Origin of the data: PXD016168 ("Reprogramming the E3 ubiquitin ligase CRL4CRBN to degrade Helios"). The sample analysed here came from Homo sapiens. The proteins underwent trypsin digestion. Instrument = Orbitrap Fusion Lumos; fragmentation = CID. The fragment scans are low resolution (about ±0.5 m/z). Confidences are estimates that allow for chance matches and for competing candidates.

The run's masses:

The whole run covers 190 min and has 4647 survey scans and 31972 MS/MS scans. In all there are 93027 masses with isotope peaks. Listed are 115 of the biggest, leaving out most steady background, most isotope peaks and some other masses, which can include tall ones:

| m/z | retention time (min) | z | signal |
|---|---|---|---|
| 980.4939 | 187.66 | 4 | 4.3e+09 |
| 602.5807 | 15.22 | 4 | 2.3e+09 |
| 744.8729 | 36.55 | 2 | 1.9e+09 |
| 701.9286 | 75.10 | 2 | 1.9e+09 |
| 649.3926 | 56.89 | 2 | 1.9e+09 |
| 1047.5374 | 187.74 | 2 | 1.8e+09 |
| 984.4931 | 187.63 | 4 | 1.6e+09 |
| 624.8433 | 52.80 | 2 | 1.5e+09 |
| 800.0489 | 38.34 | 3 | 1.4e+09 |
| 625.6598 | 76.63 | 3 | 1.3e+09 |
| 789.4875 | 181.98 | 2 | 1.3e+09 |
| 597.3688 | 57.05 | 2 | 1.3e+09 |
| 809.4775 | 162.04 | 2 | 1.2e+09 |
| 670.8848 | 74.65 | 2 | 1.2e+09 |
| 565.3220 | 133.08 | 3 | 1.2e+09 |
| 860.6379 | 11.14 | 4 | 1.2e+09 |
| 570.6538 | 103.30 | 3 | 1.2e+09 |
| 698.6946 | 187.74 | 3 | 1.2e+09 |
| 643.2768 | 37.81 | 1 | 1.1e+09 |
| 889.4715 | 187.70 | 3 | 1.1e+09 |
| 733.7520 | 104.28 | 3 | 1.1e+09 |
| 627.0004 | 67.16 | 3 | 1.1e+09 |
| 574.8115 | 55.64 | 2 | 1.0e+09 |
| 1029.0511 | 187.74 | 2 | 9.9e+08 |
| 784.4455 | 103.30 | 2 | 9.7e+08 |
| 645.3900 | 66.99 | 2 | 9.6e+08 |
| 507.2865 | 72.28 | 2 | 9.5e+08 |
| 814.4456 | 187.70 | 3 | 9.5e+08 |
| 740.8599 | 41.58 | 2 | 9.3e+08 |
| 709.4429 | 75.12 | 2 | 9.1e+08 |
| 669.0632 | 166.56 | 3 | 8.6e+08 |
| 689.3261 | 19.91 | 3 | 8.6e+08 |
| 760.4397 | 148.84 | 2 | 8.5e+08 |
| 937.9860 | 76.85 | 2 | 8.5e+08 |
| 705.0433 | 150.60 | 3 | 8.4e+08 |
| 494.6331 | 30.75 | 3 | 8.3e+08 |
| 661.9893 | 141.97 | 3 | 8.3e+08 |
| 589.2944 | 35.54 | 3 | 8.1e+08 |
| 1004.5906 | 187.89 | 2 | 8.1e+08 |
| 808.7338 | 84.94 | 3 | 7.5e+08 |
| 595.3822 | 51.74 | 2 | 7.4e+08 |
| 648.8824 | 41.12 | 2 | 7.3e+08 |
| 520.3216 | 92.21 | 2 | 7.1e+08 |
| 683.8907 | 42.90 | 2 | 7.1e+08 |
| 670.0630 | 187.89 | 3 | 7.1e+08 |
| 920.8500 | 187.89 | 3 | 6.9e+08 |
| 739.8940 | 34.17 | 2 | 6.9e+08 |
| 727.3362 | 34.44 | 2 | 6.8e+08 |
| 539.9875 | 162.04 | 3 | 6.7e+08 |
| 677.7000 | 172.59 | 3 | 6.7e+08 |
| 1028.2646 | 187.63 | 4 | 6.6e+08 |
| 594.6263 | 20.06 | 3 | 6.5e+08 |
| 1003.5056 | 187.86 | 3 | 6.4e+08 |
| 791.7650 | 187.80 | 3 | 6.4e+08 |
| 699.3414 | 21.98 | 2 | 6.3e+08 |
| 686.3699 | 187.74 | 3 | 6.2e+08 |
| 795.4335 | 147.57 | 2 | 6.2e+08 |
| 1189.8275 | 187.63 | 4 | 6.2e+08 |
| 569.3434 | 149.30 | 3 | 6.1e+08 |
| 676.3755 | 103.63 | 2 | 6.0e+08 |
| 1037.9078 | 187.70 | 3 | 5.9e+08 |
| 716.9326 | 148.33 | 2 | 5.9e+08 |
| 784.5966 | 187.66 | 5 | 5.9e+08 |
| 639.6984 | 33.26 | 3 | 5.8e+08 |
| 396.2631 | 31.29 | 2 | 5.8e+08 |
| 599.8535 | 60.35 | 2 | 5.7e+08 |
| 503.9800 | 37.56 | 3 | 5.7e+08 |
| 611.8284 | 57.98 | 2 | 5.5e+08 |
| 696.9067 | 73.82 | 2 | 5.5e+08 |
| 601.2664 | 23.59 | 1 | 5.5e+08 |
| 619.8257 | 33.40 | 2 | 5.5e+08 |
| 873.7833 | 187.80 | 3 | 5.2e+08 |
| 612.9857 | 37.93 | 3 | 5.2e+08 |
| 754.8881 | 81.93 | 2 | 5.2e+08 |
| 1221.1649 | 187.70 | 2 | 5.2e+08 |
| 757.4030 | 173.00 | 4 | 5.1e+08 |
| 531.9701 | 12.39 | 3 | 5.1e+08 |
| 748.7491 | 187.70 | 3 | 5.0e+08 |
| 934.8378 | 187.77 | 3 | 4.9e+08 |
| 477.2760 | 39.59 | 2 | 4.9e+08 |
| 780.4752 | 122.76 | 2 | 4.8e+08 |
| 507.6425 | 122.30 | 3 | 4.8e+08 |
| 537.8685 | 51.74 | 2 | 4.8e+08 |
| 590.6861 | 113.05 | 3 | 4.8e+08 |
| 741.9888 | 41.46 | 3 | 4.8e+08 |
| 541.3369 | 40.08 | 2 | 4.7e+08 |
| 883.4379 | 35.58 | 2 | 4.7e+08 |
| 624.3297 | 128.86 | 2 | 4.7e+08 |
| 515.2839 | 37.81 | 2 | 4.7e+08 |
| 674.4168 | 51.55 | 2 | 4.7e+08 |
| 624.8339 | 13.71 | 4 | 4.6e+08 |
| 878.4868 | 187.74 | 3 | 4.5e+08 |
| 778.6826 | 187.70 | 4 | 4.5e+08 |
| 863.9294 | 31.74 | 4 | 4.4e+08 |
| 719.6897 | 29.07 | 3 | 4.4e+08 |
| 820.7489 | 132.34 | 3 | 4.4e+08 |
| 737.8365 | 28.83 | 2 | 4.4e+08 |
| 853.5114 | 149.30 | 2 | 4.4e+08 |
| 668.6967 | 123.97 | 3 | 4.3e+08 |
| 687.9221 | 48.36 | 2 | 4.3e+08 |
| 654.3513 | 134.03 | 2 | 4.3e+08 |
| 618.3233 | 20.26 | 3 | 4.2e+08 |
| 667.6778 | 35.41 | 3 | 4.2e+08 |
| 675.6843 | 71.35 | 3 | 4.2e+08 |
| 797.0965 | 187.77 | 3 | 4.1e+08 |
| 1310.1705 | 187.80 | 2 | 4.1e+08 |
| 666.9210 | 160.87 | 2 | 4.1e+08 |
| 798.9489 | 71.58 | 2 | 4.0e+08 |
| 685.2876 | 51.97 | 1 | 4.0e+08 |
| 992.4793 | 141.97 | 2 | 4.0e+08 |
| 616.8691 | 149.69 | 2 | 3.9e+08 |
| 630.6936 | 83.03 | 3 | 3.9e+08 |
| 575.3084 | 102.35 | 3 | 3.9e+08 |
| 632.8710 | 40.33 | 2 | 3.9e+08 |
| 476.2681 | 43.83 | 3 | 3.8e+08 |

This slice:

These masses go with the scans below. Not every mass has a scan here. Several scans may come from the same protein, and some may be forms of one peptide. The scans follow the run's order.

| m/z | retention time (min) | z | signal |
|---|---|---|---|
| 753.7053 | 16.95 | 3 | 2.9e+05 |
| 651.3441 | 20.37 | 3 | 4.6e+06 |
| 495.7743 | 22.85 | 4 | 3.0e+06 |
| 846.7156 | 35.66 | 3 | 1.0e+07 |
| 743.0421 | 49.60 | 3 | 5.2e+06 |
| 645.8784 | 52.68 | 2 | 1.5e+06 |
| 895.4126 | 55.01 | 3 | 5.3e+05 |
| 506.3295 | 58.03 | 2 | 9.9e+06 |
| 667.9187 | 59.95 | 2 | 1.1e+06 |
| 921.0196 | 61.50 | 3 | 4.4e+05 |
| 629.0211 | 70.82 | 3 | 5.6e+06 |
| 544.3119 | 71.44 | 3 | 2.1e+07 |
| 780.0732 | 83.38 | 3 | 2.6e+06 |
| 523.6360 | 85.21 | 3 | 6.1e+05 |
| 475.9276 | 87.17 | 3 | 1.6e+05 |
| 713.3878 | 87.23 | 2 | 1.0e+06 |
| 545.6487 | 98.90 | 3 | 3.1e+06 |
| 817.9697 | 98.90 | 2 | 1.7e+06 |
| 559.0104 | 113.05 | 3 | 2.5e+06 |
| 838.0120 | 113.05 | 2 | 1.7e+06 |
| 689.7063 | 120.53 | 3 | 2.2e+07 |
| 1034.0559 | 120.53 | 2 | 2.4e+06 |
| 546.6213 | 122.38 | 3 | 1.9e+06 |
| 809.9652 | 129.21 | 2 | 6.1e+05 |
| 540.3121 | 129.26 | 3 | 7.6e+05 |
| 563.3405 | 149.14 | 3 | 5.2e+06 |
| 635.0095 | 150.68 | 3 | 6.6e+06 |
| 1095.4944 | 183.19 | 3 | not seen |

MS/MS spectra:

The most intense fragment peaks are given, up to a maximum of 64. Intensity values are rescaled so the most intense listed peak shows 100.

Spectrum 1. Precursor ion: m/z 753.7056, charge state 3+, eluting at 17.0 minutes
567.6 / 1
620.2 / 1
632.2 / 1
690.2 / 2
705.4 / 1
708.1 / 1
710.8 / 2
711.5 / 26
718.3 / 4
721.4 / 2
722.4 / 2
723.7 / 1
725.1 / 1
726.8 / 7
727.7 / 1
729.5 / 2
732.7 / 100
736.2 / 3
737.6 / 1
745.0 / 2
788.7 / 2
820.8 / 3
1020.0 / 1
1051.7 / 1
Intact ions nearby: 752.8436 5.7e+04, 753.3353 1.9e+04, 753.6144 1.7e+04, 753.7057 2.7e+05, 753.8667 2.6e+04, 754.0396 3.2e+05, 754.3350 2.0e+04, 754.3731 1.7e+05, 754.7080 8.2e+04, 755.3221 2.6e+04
Top hit: [TMT6plex]-M[Oxidation]QDTM[Oxidation]EENSESALRK[TMT6plex]
Estimated confidence: 90%
Fragment matches:
y12++ 820.8

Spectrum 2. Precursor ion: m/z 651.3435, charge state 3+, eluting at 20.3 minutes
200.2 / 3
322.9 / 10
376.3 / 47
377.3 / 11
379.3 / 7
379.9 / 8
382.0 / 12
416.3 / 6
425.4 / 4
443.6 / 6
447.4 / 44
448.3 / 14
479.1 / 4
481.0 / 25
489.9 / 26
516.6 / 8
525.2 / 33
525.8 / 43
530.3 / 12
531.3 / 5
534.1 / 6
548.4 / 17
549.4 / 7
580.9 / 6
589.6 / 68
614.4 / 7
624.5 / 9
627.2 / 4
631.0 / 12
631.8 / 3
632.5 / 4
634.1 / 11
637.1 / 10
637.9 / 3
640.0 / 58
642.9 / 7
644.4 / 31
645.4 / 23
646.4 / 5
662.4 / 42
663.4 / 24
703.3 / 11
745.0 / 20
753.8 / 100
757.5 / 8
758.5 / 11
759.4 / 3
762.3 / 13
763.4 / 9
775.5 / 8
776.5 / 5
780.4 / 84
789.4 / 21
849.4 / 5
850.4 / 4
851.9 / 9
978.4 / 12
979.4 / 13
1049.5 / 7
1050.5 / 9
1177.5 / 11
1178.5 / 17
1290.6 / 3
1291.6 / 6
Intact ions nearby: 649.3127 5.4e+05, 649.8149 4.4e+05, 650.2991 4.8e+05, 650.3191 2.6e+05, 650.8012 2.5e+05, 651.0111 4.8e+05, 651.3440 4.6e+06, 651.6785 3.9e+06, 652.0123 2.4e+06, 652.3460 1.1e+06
Top hit: [TMT6plex]-EM[Oxidation]QQSEAQINTAK[TMT6plex]
Estimated confidence: 99%
Fragment matches:
y1 376.3
y1 isotope 377.3
y2 447.4
y2 isotope 448.3
b6-H2O++ 481.0
b6++ 489.9
b7++ 525.2
y3-H2O 530.3
y3 548.4
y3 isotope 549.4
b8++ 589.6
b9-H2O++ 637.1
y4-H2O 644.4
y4 662.4
b10++ 703.3
b11++ 753.8
y5-H2O 757.5
y5-NH3 758.5
y5-NH3 isotope 759.4
b4 762.3
y5 775.5
b5 849.4
b6 978.4
b7 1049.5
b8 1177.5
b9 1290.6

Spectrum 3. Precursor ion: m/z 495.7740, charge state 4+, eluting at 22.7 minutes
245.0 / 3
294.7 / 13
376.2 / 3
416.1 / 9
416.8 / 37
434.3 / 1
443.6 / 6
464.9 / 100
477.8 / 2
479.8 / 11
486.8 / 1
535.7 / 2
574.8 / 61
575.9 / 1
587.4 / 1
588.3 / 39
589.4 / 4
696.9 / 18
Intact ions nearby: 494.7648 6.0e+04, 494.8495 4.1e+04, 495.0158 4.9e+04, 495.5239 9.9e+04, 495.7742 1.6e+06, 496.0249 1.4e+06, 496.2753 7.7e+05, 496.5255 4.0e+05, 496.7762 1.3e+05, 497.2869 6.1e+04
Top hit: [TMT6plex]-VMQMLLNGLYYIHR
Estimated confidence: 90%
Fragment matches:
y4++ or b3++ 294.7
y5++ 376.2
b5++ 416.8
y11+++ 464.9
y9++ 574.8
y4 or b3 588.3
y11++ or b10++ 696.9

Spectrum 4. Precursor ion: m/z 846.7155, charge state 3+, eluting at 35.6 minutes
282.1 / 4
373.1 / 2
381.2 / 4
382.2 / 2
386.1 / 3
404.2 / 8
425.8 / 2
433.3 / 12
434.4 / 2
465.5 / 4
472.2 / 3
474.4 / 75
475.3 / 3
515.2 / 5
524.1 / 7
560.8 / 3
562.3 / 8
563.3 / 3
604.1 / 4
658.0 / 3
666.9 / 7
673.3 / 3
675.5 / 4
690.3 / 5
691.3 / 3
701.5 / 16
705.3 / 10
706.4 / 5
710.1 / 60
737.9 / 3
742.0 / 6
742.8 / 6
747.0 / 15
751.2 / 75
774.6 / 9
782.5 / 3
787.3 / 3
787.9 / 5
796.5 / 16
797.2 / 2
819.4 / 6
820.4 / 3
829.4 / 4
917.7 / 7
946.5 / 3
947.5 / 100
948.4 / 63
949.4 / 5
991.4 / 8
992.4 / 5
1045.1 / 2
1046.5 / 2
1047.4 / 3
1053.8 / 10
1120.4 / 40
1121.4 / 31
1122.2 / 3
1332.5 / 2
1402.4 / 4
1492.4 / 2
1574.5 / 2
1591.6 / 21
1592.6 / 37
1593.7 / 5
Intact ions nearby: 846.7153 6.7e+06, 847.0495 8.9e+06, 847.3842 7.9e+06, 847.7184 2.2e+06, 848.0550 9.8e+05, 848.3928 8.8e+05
Top hit: [TMT6plex]-DC[Carbamidomethyl]TVNGDEPDC[Carbamidomethyl]VPC[Carbamidomethyl]QEGK[TMT6plex]
Estimated confidence: 99%
Fragment matches:
y5++ 425.8
y2 433.3
y2 isotope 434.4
y6++ 474.4
y3 562.3
y3 isotope 563.3
b10++ 666.9
y4 690.3
y4 isotope 691.3
y10-NH3++ 701.5
b4 705.3
b4 isotope 706.4
y10++ 710.1
b11-H2O++ 737.9
b11++ 747.0
y11++ 774.6
b12-H2O++ 787.3
b12++ 796.5
b5 819.4
b5 isotope 820.4
y6 947.5
y6 isotope 948.4
b7 991.4
b7 isotope 992.4
y7 1046.5
b16++ 1053.8
b8 1120.4
b8 isotope 1121.4
b10 1332.5
b11 1492.4
b12 1591.6

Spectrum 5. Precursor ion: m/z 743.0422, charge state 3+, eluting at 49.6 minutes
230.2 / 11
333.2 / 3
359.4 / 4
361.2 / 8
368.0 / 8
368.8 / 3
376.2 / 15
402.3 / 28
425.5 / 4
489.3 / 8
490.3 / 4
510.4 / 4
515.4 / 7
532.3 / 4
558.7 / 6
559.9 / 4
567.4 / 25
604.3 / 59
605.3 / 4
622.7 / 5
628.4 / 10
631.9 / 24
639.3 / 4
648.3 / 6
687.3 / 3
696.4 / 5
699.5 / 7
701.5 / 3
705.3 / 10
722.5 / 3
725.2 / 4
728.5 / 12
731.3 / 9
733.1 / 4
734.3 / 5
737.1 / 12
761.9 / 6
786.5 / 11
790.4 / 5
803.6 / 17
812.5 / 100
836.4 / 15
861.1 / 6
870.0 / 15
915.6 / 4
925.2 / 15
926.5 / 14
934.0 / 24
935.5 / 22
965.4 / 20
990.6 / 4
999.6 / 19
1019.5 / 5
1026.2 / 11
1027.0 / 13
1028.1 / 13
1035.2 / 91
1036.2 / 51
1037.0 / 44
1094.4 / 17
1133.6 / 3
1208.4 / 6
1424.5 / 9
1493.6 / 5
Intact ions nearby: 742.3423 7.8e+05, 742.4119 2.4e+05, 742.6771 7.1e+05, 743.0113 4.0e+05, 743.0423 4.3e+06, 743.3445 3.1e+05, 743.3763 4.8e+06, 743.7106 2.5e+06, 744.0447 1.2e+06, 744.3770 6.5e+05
Top hit: [TMT6plex]-MQDTMEENSESALRK[TMT6plex]
Estimated confidence: 99%
Fragment matches:
a1 333.2
b1 361.2
y1 376.2
y5++ 402.3
b2 489.3
y7++ 510.4
y2-NH3 515.4
y2 532.3
y8++ 567.4
b3 604.3
b3 isotope 605.3
y3-NH3 628.4
y9++ 631.9
b9-H2O++ 639.3
b9++ 648.3
y10++ 696.4
y4-NH3 699.5
b4 705.3
parent-H2O+++ 737.1
y11++ 761.9
y5-NH3 786.5
y5 803.6
y12++ 812.5
b5 836.4
y13-H2O++ 861.1
y13++ 870.0
y6-NH3 915.6
b14++ 926.5
y14++ 934.0
b6 965.4
b7 1094.4
y8 1133.6
b8 1208.4
b10 1424.5
b11-H2O 1493.6

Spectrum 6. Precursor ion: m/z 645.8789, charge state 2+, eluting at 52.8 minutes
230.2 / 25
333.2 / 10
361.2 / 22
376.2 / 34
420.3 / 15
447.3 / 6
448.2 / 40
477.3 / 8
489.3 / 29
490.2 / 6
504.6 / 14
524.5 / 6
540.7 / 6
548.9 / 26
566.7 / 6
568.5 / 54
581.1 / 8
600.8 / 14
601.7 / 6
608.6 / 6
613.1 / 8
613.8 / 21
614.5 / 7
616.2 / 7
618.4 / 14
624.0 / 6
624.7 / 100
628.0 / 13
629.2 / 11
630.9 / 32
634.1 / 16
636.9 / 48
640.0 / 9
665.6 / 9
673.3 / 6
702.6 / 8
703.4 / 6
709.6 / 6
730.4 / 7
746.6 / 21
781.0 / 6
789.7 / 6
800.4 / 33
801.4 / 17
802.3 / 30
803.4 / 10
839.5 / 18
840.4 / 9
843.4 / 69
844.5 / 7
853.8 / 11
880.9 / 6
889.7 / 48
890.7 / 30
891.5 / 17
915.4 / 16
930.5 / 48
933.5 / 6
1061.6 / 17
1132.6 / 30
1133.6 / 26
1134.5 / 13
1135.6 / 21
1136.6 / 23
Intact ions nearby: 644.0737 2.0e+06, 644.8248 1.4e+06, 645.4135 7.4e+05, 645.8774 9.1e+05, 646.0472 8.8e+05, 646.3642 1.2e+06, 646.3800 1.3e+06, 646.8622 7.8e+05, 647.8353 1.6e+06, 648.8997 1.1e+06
Top hit: [TMT6plex]-MSPQELK[TMT6plex]
Estimated confidence: 99%
Fragment matches:
a1 333.2
b1 361.2
y1 376.2
a2 420.3
b2 448.2
y2 489.3
y2 isotope 490.2
y3 618.4
parent-H2O++ 636.9
b4 673.3
y4 746.6
b5 802.3
b5 isotope 803.4
y5 843.4
y5 isotope 844.5
b6 915.4
y6 930.5

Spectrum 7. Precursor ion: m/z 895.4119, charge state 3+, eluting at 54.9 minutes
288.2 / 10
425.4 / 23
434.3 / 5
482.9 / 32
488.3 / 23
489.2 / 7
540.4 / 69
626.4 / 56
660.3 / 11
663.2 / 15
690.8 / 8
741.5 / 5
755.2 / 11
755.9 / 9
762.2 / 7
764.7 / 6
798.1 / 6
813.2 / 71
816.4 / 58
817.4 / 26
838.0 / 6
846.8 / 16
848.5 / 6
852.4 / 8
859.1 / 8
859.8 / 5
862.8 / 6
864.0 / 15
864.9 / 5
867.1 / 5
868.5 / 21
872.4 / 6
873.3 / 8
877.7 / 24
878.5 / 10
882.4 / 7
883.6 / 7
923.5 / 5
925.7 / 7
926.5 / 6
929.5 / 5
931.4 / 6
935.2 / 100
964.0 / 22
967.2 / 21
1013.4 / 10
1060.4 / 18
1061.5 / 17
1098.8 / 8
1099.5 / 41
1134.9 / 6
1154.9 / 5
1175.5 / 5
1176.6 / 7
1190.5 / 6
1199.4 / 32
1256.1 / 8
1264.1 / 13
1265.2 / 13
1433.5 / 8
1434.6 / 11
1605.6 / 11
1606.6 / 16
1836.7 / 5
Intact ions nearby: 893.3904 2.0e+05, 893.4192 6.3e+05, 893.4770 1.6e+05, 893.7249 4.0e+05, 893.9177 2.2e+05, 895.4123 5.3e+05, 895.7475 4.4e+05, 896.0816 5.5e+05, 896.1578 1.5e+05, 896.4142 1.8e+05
Top hit: [TMT6plex]-FK[TMT6plex]DDDGDEEDEN[Deamidated]GVGDAELR
Estimated confidence: 98%
Fragment matches:
y2 288.2
b3++ 425.4
b4++ 482.9
y4 488.3
y4 isotope 489.2
b5++ 540.4
b7++ 626.4
y6 660.3
b8++ 690.8
b9++ 755.2
b10++ 813.2
y8 816.4
y8 isotope 817.4
b11-H2O++ 868.5
b11++ 877.7
y9 931.4
b12++ 935.2
y18-H2O++ or y18-NH3++ 967.2
b14++ 1013.4
y10 1060.4
b16++ 1099.5
b17++ 1134.9
y19++ 1154.9
y11 1175.5
b18++ 1199.4
y13 1433.5
y15 1605.6
b10-H2O 1606.6

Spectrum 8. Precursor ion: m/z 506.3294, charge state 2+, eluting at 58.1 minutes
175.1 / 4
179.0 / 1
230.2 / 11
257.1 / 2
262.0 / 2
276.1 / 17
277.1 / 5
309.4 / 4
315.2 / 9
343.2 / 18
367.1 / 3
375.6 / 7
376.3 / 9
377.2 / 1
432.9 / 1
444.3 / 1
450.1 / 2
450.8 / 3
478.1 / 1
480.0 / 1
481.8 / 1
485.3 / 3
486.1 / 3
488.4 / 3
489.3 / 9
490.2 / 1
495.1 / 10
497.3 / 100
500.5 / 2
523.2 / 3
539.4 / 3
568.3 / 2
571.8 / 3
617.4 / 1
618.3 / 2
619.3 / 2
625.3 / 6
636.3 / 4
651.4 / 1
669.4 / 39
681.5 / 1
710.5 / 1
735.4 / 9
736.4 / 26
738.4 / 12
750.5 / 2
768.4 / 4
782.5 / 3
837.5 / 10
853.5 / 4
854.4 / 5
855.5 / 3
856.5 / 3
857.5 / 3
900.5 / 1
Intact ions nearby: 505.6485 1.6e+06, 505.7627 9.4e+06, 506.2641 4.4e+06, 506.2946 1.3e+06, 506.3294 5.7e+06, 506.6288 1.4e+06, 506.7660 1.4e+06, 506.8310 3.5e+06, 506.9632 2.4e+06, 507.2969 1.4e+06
Top hit: no reliable match

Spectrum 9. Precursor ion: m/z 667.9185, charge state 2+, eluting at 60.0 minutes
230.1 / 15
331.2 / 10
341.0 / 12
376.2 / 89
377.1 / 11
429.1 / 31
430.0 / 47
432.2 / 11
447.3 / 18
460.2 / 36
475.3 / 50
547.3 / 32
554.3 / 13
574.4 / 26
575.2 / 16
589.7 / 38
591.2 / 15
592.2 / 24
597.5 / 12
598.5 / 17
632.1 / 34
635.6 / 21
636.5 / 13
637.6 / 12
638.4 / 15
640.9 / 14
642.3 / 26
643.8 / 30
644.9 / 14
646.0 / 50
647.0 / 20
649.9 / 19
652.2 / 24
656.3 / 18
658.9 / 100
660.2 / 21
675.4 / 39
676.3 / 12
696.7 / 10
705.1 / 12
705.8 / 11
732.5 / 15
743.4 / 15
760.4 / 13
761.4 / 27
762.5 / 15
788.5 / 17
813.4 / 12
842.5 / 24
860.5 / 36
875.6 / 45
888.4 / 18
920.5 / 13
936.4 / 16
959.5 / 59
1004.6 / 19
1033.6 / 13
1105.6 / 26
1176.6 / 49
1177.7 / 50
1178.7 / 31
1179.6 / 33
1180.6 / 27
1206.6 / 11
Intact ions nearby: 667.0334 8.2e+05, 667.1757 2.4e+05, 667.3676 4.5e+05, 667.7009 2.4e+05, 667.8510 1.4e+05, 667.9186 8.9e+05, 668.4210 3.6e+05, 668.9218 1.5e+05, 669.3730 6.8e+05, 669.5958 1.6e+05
Top hit: [TMT6plex]-TESITVVK[TMT6plex]
Estimated confidence: 99%
Fragment matches:
b1 331.2
y1 376.2
y1 isotope 377.1
a2 432.2
b2 460.2
y2 475.3
b3 547.3
y3 574.4
b4-H2O 642.3
parent-H2O++ 658.9
y4 675.4
y4 isotope 676.3
b5-H2O 743.4
b5 761.4
b5 isotope 762.5
y5 788.5
b6-H2O 842.5
b6 860.5
y6 875.6
b7 959.5
y7 1004.6

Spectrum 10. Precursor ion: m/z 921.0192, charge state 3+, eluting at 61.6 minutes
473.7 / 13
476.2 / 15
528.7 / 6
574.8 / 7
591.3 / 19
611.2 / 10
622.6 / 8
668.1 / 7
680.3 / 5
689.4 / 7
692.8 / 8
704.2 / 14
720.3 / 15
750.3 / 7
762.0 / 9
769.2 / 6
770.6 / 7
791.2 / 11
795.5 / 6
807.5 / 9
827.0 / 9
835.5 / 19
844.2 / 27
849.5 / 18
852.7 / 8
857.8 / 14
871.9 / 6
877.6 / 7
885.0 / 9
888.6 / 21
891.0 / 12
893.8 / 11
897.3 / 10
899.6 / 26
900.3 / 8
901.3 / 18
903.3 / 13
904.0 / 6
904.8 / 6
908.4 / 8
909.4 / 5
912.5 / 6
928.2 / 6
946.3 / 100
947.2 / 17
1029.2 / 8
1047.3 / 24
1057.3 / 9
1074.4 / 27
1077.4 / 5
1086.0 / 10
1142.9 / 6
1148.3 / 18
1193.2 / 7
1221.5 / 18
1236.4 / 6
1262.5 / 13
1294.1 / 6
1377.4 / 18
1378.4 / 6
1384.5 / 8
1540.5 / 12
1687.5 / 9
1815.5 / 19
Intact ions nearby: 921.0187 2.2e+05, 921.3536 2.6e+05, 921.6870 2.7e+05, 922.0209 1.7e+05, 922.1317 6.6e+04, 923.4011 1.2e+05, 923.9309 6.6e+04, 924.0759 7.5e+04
Top hit: [Acetyl]-MDHYDSQQTNDYM[Oxidation]QPEEDWDR
Estimated confidence: 99%
Fragment matches:
y7++ 473.7
y3 476.2
b9++ 574.8
y4 591.3
y9++ 611.2
b10-H2O++ 622.6
b11-H2O++ 680.3
b11++ 689.4
y10++ 692.8
b5 704.2
y5 720.3
y11++ 750.3
b12++ 770.6
b6 791.2
y12++ 807.5
b13-H2O++ 835.5
b13++ 844.2
y13++ 857.8
b7-H2O 901.3
b14++ 908.4
y7 946.3
y7 isotope 947.2
y16++ or b8-H2O 1029.2
b8 1047.3
y8-NH3 1057.3
y8 1074.4
b17++ 1086.0
b9 1148.3
y9 1221.5
b19++ 1236.4
b10 1262.5
b20++ 1294.1
b11 1377.4
b11 isotope 1378.4
y10 1384.5
b12 1540.5
b13 1687.5
b14 1815.5

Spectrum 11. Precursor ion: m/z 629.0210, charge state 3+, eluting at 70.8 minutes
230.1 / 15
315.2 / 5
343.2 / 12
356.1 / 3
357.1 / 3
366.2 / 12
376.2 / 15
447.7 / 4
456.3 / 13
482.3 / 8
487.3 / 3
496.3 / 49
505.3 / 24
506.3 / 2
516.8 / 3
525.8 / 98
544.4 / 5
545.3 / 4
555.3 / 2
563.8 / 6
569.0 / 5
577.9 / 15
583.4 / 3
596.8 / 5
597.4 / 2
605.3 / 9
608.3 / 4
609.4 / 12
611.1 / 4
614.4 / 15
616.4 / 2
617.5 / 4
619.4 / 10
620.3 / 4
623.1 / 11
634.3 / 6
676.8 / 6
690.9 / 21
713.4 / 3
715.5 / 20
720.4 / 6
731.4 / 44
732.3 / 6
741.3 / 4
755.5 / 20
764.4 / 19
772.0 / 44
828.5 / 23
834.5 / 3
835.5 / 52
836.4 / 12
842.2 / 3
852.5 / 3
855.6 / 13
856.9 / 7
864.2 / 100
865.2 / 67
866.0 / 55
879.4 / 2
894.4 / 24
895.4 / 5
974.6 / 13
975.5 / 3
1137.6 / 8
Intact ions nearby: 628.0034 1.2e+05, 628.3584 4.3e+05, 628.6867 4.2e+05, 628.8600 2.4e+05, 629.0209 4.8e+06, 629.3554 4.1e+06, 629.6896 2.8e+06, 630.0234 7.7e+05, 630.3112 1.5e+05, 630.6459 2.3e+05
Top hit: [TMT6plex]-LLYTDRYPEEK[TMT6plex]
Estimated confidence: 99%
Fragment matches:
a1 315.2
b1 343.2
y4++ 366.2
y1 376.2
y5++ 447.7
b2 456.3
b6++ 496.3
y2 505.3
y2 isotope 506.3
y6-H2O++ 516.8
y6++ 525.8
b7++ 577.9
y7++ 583.4
b3 619.4
b3 isotope 620.3
parent-H2O+++ 623.1
y3 634.3
b9++ 690.9
y4-H2O 713.4
y9++ 715.5
b4 720.4
y4 731.4
y4 isotope 732.3
b10++ 755.5
y10++ 772.0
b5 835.5
b5 isotope 836.4
y5 894.4
y5 isotope 895.4
b6-NH3 974.6
b6-NH3 isotope 975.5
b7-NH3 1137.6

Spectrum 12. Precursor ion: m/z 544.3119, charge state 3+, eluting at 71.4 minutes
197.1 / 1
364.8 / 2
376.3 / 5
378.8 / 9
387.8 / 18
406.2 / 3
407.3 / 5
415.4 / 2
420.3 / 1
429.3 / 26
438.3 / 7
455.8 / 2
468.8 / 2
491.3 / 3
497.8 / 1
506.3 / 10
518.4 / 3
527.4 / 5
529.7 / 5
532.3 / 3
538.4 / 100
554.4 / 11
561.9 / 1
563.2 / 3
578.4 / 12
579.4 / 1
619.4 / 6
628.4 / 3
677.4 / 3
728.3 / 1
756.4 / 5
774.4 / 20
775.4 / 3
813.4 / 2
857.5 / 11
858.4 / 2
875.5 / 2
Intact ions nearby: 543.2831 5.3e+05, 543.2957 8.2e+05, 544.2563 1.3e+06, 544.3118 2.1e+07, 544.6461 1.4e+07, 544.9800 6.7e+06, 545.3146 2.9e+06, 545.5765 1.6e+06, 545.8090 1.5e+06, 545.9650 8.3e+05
Top hit: [TMT6plex]-FEIHTPVSDK[TMT6plex]
Estimated confidence: 99%
Fragment matches:
y1 376.3
b4++ or y5-H2O++ 378.8
y5++ 387.8
b5++ or y6-H2O++ 429.3
y6++ 438.3
b6-H2O++ 468.8
y2 491.3
b2 506.3
b7-H2O++ 518.4
b7++ 527.4
parent-H2O+++ 538.4
y8-H2O++ 554.4
y8++ 563.2
y3 578.4
y3 isotope 579.4
y4 677.4
b4 756.4
y5 774.4
y5 isotope 775.4
b5 857.5
y6 875.5

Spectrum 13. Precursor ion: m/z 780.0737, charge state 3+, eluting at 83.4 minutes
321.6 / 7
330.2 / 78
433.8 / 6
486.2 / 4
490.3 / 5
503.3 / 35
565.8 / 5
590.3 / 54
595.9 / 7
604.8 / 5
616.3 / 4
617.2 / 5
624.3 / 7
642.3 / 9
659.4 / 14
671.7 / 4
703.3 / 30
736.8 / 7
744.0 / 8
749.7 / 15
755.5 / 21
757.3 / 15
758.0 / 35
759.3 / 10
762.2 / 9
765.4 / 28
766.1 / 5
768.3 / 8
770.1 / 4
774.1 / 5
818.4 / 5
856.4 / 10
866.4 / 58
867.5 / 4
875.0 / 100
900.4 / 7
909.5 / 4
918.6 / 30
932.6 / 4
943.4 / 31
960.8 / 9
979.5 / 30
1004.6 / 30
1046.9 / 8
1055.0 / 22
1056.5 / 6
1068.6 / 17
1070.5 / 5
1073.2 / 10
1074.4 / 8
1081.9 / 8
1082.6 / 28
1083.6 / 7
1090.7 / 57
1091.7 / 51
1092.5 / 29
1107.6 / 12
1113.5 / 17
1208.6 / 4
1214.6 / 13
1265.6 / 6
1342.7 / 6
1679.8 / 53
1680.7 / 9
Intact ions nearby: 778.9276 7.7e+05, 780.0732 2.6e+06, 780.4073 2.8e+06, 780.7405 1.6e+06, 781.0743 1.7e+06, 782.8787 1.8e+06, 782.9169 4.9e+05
Top hit: [TMT6plex]-TSGDLYLQTGLSVDRPC[Carbamidomethyl]AR
Estimated confidence: 99%
Fragment matches:
y5++ 330.2
b6++ 433.8
y4-NH3 486.2
b7++ 490.3
y4 503.3
y10++ 565.8
b4 590.3
b9-H2O++ 595.9
b9++ 604.8
y11++ 616.3
b10-H2O++ 624.3
y5-NH3 642.3
y5 659.4
b5 703.3
y13++ 736.8
y6-NH3 757.3
y14++ 818.4
y7-NH3 856.4
b6 866.4
b6 isotope 867.5
y15++ 875.0
b15-H2O++ 909.5
b15++ 918.6
y16++ 932.6
y8-NH3 943.4
y17++ 960.8
b7 979.5
y18++ 1004.6
b17++ 1046.9
y9-NH3 1056.5
b18++ 1082.6
b8 1107.6
b9 1208.6
y11-NH3 1214.6
b10 1265.6
y12-NH3 1342.7
b14 1679.8
b14 isotope 1680.7

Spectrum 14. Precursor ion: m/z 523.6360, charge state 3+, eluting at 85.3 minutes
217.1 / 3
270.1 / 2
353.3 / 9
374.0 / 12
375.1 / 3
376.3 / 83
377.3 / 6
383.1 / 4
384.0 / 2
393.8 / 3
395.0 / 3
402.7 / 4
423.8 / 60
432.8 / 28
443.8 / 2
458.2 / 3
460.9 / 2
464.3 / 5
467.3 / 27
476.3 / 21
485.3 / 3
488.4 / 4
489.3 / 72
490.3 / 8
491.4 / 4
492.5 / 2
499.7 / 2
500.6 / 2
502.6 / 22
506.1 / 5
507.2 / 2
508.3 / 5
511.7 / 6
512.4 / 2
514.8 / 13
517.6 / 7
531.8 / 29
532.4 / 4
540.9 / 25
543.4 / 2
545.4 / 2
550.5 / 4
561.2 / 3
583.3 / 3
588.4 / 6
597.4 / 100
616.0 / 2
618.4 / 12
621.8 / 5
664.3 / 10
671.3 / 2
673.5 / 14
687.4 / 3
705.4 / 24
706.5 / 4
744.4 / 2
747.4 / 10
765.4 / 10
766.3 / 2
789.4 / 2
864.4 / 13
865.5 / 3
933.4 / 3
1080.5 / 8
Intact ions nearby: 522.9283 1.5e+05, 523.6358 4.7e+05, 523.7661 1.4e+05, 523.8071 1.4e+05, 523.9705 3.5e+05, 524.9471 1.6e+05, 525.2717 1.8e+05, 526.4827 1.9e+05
Top hit: [TMT6plex]-AYEASLSEIK[TMT6plex]
Estimated confidence: 99%
Fragment matches:
y4++ 353.3
y1 376.3
y1 isotope 377.3
b6-H2O++ 423.8
b6++ 432.8
b2 464.3
b7-H2O++ 467.3
b7++ 476.3
y2 489.3
y2 isotope 490.3
b8-H2O++ 531.8
b8++ 540.9
b9++ 597.4
y3 618.4
b4 664.3
y4-H2O 687.4
y4 705.4
y4 isotope 706.5
b6 864.4
b6 isotope 865.5
b8 1080.5

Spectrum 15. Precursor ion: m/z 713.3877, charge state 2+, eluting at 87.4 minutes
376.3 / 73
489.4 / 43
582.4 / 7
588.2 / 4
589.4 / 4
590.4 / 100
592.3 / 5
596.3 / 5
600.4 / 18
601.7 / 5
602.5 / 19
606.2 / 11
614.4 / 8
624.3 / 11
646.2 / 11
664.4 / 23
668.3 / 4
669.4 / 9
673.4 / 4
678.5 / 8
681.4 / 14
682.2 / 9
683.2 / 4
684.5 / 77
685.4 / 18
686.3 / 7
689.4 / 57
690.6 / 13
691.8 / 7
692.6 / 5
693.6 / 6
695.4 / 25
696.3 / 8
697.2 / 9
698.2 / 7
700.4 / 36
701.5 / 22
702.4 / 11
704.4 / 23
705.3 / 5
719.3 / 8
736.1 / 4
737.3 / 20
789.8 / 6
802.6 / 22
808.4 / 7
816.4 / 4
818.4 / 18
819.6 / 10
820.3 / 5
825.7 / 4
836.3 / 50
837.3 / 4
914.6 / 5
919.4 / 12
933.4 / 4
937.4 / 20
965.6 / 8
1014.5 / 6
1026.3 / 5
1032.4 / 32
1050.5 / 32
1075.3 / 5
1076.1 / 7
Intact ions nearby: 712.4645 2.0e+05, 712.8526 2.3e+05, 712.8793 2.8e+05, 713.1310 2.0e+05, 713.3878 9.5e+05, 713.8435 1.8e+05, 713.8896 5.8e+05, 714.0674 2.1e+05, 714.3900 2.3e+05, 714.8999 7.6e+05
Top hit: EDSEYLVTLK[TMT6plex]
Estimated confidence: 99%
Fragment matches:
y1 376.3
y2 489.4
y3 590.4
b5-H2O 606.2
b5 624.3
y4 689.4
y4 isotope 690.6
parent-H2O++ 704.4
b6-H2O 719.3
b6 737.3
y5 802.6
a7 808.4
b7-H2O 818.4
b7-H2O isotope 819.6
b7 836.3
b7 isotope 837.3
b8-H2O 919.4
b8 937.4
y6 965.6
b9-H2O 1032.4
b9 1050.5

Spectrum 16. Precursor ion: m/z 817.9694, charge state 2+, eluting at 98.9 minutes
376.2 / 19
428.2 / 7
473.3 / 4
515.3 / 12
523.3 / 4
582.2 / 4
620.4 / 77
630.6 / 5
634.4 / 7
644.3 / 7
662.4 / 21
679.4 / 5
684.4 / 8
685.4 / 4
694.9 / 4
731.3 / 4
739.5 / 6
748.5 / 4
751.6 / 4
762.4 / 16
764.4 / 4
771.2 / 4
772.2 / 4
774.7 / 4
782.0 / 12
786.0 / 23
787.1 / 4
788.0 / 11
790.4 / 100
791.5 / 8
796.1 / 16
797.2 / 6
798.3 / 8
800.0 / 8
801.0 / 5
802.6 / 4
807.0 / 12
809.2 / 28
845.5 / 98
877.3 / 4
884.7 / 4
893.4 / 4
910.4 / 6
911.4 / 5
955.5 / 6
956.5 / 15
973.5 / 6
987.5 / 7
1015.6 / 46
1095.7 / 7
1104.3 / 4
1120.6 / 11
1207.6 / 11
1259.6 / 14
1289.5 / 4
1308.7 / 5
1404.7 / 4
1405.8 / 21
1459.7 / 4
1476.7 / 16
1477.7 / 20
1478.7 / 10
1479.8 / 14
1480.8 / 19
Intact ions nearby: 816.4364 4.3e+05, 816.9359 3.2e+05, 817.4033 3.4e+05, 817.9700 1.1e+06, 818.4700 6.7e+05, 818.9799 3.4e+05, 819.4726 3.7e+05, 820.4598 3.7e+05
Top hit: [TMT6plex]-PTSFQPQPFK[TMT6plex]
Estimated confidence: 99%
Fragment matches:
y1 376.2
b2 428.2
b3 515.3
y2 523.3
y3 620.4
a4 634.4
b4-H2O 644.3
b4 662.4
y4 748.5
a5 762.4
b5 790.4
b5 isotope 791.5
parent-H2O++ 809.2
y5 845.5
y6-H2O 955.5
y6-NH3 956.5
y6 973.5
a7 987.5
b7 1015.6
y7 1120.6
y8 1207.6
b9 1259.6
y9 1308.7

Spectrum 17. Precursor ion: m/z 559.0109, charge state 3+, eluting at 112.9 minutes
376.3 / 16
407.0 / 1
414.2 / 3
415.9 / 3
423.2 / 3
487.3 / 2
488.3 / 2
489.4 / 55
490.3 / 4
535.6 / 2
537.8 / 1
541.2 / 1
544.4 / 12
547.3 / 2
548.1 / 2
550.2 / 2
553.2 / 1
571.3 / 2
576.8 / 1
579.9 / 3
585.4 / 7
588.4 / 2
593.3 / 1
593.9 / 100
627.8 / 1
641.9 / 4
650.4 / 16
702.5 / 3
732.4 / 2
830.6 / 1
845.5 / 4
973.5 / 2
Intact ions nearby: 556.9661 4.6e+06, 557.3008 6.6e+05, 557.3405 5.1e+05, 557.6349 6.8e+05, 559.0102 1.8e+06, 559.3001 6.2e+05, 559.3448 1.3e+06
Top hit: [TMT6plex]-TLSNSLQNVIK[TMT6plex]
Estimated confidence: 99%
Fragment matches:
y1 376.3
b6-H2O++ 414.2
y5++ 415.9
b6++ 423.2
b7++ 487.3
y2 489.4
y2 isotope 490.3
b8++ 544.4
y3-NH3 571.3
y3 588.4
b9++ 593.9
b10++ 650.4
y4 702.5
b5 732.4
y5 830.6
b6 845.5
b7 973.5

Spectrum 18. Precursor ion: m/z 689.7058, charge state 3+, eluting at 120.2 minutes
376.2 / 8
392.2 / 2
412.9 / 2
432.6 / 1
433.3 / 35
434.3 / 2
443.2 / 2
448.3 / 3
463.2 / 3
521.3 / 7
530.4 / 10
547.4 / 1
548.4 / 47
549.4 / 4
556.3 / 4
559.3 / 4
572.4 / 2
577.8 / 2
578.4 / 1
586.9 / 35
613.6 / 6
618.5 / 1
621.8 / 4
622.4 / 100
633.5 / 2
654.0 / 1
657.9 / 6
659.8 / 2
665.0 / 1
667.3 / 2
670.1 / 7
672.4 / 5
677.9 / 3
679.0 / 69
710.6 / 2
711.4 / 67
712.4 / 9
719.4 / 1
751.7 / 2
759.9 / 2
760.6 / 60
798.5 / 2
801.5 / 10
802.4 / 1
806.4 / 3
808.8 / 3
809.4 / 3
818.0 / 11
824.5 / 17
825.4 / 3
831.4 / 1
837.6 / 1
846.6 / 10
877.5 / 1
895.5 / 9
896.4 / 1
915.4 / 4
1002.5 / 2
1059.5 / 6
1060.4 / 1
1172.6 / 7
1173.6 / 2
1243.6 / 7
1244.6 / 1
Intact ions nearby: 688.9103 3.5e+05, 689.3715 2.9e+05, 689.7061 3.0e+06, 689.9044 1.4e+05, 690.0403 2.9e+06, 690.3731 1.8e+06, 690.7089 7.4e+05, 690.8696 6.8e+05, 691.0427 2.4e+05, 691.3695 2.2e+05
Top hit: [TMT6plex]-EAELENSGLALYDGK[TMT6plex]
Estimated confidence: 99%
Fragment matches:
y1 376.2
y5++ 412.9
y2 433.3
y2 isotope 434.3
y6++ 448.3
b8-H2O++ 521.3
b8++ 530.4
y3 548.4
y3 isotope 549.4
b3 559.3
b9++ 586.9
b10++ 622.4
b4 672.4
b11++ 679.0
y4 711.4
y4 isotope 712.4
b12++ 760.6
b5 801.5
b5 isotope 802.4
y5-H2O 806.4
b13++ 818.0
y5 824.5
y5 isotope 825.4
b14++ 846.6
y6 895.5
y6 isotope 896.4
b6 915.4
b7 1002.5
b8 1059.5
b8 isotope 1060.4
b9 1172.6
b9 isotope 1173.6
b10 1243.6
b10 isotope 1244.6

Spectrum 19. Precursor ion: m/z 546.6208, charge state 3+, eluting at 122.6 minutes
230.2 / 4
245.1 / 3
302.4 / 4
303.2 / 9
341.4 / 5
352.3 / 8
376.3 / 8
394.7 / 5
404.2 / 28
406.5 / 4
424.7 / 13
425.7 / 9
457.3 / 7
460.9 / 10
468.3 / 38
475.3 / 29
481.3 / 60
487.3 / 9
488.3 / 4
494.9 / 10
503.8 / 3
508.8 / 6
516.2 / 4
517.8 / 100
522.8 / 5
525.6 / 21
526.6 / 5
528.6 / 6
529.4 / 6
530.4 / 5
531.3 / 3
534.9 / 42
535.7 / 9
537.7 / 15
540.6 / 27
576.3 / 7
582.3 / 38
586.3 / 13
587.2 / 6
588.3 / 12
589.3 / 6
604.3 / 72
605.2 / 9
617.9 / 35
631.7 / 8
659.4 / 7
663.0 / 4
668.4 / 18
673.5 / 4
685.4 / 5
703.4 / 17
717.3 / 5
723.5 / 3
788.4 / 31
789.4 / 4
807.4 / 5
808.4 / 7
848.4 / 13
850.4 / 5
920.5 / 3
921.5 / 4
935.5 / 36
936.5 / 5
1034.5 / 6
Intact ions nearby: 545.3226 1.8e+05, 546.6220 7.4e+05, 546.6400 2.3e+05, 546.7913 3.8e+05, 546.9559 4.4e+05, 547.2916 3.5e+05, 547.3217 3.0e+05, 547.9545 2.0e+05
Top hit: [TMT6plex]-VASWDFVEATQR
Estimated confidence: 99%
Fragment matches:
y2 303.2
y6++ 352.3
y3 404.2
y4-H2O 457.3
b6++ 468.3
y4 475.3
b3 487.3
b3 isotope 488.3
b7-H2O++ 508.8
b7++ 517.8
parent-H2O+++ 540.6
y9++ 576.3
b8++ 582.3
y5-H2O 586.3
y5-H2O isotope 587.2
y5 604.3
y5 isotope 605.2
b9++ 617.9
b10-H2O++ 659.4
b10++ 668.4
b4 673.5
y6-H2O 685.4
y6 703.4
b5 788.4
b5 isotope 789.4
y7 850.4
b6 935.5
b6 isotope 936.5
b7 1034.5

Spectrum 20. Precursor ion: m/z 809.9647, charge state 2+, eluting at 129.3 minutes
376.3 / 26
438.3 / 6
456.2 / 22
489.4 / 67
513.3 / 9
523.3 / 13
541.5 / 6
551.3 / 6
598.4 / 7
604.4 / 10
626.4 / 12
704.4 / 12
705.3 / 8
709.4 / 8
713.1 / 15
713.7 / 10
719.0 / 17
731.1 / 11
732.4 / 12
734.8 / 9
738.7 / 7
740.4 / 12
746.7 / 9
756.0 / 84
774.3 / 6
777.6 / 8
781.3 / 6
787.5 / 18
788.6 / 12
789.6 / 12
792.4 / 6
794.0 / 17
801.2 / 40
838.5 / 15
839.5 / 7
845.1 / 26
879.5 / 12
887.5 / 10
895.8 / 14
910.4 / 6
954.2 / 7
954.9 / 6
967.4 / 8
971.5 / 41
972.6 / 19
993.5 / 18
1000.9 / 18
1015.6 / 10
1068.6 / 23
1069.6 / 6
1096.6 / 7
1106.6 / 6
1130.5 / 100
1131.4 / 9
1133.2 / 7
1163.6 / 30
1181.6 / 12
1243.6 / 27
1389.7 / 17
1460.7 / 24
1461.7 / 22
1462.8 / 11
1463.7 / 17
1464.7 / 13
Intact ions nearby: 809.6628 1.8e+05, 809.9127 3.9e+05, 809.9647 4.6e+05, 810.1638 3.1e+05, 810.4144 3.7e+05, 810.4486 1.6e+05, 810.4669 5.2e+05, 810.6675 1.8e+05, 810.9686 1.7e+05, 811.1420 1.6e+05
Top hit: [TMT6plex]-PEGLNFQDLK[TMT6plex]
Estimated confidence: 99%
Fragment matches:
y1 376.3
b2-H2O 438.3
b2 456.2
y2 489.4
b3 513.3
a4 598.4
y3 604.4
b4 626.4
y4 732.4
b5 740.4
parent-H2O++ 801.2
y5 879.5
b6 887.5
y6 993.5
b7 1015.6
y7 1106.6
b8 1130.5
b8 isotope 1131.4
y8 1163.6
b9 1243.6

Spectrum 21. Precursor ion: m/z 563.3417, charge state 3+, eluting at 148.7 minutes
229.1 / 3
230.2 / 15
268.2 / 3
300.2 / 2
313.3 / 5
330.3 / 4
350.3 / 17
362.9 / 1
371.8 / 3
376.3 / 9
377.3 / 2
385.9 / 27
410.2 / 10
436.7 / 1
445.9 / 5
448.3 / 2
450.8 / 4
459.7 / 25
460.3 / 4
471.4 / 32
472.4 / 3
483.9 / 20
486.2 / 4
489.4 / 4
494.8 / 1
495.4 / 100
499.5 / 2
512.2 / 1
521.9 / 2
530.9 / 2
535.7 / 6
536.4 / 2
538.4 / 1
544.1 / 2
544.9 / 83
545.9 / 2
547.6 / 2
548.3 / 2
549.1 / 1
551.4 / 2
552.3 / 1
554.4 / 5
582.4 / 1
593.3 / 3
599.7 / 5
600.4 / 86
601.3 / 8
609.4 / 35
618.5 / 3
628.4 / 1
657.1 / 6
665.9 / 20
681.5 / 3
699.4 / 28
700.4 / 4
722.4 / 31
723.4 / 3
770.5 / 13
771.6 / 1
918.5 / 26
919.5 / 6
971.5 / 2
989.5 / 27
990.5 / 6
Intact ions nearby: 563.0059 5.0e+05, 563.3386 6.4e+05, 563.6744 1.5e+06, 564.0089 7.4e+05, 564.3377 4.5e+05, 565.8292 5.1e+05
Top hit: [TMT6plex]-QLQEFIPNIK[TMT6plex]
Estimated confidence: 80%
Alternative assignments: another sequence or form (20%)
Fragment matches:
a1 330.3
y1 376.3
y1 isotope 377.3
b2 or y2-H2O 471.4
y2 489.4
b8++ 600.4
y8++ 609.4
y9++ 665.9

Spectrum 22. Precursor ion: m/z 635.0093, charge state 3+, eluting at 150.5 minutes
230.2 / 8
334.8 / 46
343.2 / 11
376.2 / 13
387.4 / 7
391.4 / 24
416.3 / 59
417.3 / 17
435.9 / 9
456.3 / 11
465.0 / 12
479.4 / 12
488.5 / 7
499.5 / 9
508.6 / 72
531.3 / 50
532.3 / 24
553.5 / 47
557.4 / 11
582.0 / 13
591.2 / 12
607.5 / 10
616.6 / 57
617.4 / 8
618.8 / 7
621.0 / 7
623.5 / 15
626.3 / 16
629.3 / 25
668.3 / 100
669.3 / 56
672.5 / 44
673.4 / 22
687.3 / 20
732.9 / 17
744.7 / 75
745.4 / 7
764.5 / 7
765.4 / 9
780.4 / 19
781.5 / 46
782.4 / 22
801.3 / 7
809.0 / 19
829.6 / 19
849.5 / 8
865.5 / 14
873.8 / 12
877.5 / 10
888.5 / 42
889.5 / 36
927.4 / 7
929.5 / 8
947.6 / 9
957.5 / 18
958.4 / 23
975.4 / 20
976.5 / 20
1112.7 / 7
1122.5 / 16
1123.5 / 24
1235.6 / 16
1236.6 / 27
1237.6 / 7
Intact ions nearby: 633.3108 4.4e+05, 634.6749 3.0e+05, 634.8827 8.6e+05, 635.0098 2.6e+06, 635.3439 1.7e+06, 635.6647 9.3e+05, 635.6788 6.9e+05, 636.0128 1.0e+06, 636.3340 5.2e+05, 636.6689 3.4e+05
Top hit: [TMT6plex]-LITDTDSFLHDAGLR
Estimated confidence: 99%
Fragment matches:
y6++ 334.8
b1 343.2
b5++ 387.4
y7++ 391.4
y4 416.3
y4 isotope 417.3
b2 456.3
y8++ 465.0
b7-H2O++ 479.4
b7++ 488.5
y9++ 508.6
y5 531.3
b3 557.4
y11++ 616.6
b9++ 618.8
parent-H2O+++ 629.3
y6 668.3
y6 isotope 669.3
b4 672.5
b4 isotope 673.4
b10++ 687.3
b11++ 744.7
a5 745.4
b12++ 780.4
y7 781.5
y7 isotope 782.4
b6 888.5
b7-H2O 957.5
b7 975.4
y10-H2O 1112.7
b8 1122.5
b9 1235.6

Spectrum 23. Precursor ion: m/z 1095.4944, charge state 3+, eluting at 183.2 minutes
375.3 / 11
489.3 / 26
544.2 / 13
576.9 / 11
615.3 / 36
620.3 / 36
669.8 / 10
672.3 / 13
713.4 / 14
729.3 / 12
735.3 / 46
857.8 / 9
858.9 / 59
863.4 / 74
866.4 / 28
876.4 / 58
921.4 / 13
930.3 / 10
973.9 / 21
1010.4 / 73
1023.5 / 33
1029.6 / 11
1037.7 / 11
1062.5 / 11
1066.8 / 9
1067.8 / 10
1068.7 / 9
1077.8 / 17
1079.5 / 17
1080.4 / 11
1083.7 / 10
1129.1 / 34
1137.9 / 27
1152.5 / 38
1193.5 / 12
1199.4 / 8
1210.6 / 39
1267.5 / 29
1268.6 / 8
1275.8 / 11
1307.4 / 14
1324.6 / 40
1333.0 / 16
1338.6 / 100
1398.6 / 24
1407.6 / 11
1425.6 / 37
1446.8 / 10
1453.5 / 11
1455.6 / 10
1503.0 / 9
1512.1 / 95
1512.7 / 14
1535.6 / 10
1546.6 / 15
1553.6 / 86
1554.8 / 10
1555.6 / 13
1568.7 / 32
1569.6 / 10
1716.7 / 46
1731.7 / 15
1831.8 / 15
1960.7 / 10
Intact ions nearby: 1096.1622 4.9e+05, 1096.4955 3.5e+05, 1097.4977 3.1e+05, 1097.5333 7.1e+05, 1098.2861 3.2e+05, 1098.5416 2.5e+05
Top hit: [TMT6plex]-GQEAGGFFEDASQYDENLSFQDMNLSR
Estimated confidence: 99%
Fragment matches:
y3 375.3
y4 489.3
b3 544.2
b9++ 576.9
b4 615.3
y5 620.3
b11++ 669.8
b5 672.3
b12++ 713.4
b6 729.3
y6 735.3
y14-NH3++ or y14-H2O++ 857.8
b14++ 858.9
y7 863.4
y14++ 866.4
b7 876.4
y15-H2O++ 921.4
y15++ 930.3
y16++ 973.9
y8 1010.4
b8 1023.5
y18++ 1066.8
y9-H2O 1079.5
y9-H2O isotope 1080.4
b19-H2O++ 1129.1
b19++ 1137.9
b9 1152.5
y10-NH3 1193.5
y10 1210.6
b10 1267.5
b10 isotope 1268.6
b21++ 1275.8
y22++ or y11-NH3 1307.4
y11 1324.6
b22++ 1333.0
b11 1338.6
b23++ 1398.6
b12-H2O 1407.6
b12 1425.6
b24-H2O++ 1446.8
y12 1453.5
b24++ 1455.6
b25++ 1512.1
b26-H2O++ 1546.6
b13 1553.6
b13 isotope 1554.8
b26++ 1555.6
y13 1568.7
y13 isotope 1569.6
b14 1716.7
y14 1731.7
b15 1831.8
b16 1960.7

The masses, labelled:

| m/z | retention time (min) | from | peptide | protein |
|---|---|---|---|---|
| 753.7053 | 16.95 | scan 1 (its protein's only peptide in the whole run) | [TMT6plex]-M[Oxidation]QDTM[Oxidation]EENSESALRK[TMT6plex] | PTPN2 (rests on one peptide) |
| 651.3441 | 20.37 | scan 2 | [TMT6plex]-EM[Oxidation]QQSEAQINTAK[TMT6plex] | DDX27 |
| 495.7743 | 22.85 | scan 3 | [TMT6plex]-VMQMLLNGLYYIHR | CDK9 |
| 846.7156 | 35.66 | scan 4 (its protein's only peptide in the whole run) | [TMT6plex]-DC[Carbamidomethyl]TVNGDEPDC[Carbamidomethyl]VPC[Carbamidomethyl]QEGK[TMT6plex] | FAS (rests on one peptide) |
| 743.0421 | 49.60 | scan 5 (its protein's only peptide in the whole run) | [TMT6plex]-MQDTMEENSESALRK[TMT6plex] | PTPN2 (rests on one peptide) |
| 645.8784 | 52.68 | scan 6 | [TMT6plex]-MSPQELK[TMT6plex] | TTF1 |
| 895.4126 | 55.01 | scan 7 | [TMT6plex]-FK[TMT6plex]DDDGDEEDEN[Deamidated]GVGDAELR | ZCCHC8 |
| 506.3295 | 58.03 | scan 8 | unknown | - |
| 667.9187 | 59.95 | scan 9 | [TMT6plex]-TESITVVK[TMT6plex] | TECPR2 |
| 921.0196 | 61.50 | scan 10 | [Acetyl]-MDHYDSQQTNDYM[Oxidation]QPEEDWDR | ACTN1 |
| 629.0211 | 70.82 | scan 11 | [TMT6plex]-LLYTDRYPEEK[TMT6plex] | TTF1 |
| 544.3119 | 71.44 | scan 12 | [TMT6plex]-FEIHTPVSDK[TMT6plex] | TTF1 |
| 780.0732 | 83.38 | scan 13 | [TMT6plex]-TSGDLYLQTGLSVDRPC[Carbamidomethyl]AR | TECPR2 |
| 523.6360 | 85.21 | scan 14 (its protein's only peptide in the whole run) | [TMT6plex]-AYEASLSEIK[TMT6plex] | MTUS1 (rests on one peptide) |
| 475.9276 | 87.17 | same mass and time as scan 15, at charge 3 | EDSEYLVTLK[TMT6plex] | MTCL1 |
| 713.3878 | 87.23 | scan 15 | EDSEYLVTLK[TMT6plex] | MTCL1 |
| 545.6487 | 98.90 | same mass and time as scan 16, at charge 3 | [TMT6plex]-PTSFQPQPFK[TMT6plex] | NOL6 |
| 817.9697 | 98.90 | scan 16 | [TMT6plex]-PTSFQPQPFK[TMT6plex] | NOL6 |
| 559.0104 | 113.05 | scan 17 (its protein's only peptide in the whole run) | [TMT6plex]-TLSNSLQNVIK[TMT6plex] | EXOC6B (rests on one peptide) |
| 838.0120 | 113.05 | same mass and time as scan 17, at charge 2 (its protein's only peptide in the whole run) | [TMT6plex]-TLSNSLQNVIK[TMT6plex] | EXOC6B (rests on one peptide) |
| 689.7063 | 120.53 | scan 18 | [TMT6plex]-EAELENSGLALYDGK[TMT6plex] | ZCCHC8 |
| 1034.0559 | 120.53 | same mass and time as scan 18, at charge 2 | [TMT6plex]-EAELENSGLALYDGK[TMT6plex] | ZCCHC8 |
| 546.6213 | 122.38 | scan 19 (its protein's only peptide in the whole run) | [TMT6plex]-VASWDFVEATQR | MED13 (rests on one peptide) |
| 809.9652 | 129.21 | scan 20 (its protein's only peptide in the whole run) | [TMT6plex]-PEGLNFQDLK[TMT6plex] | RPA2 (rests on one peptide) |
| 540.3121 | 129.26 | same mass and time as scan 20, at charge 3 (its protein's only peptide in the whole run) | [TMT6plex]-PEGLNFQDLK[TMT6plex] | RPA2 (rests on one peptide) |
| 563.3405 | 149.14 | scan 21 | [TMT6plex]-QLQEFIPNIK[TMT6plex] (uncertain) | TTF1, if the peptide is right |
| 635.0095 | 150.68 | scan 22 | [TMT6plex]-LITDTDSFLHDAGLR | MTCL1 |
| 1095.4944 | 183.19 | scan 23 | [TMT6plex]-GQEAGGFFEDASQYDENLSFQDMNLSR | DDX27 |

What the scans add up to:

- Scans 2 and 23: 2 peptides of Probable ATP-dependent RNA helicase DDX27 (DDX27, Q96GQ7). These scans cover residues 170-196 and 591-603 of its 765 residues.
- Scans 6, 11 and 12: 3 peptides of Transcription termination factor 1 (TTF1, Q15361). These scans cover residues 8-17, 566-576 and 689-695 of its 905 residues. Scan 21 may belong here too.
- Scans 7 and 18: 2 peptides of Zinc finger CCHC domain-containing protein 8 (ZCCHC8, Q6NZY4). These scans cover residues 31-50 and 325-339 of its 707 residues.
- Scans 9 and 13: 2 peptides of Tectonin beta-propeller repeat-containing protein 2 (TECPR2, O15040). These scans cover residues 76-83 and 909-927 of its 1411 residues.
- Scans 15 and 22: 2 peptides of Microtubule cross-linking factor 1 (MTCL1, Q9Y4B5). These scans cover residues 809-818 and 831-845 of its 1905 residues.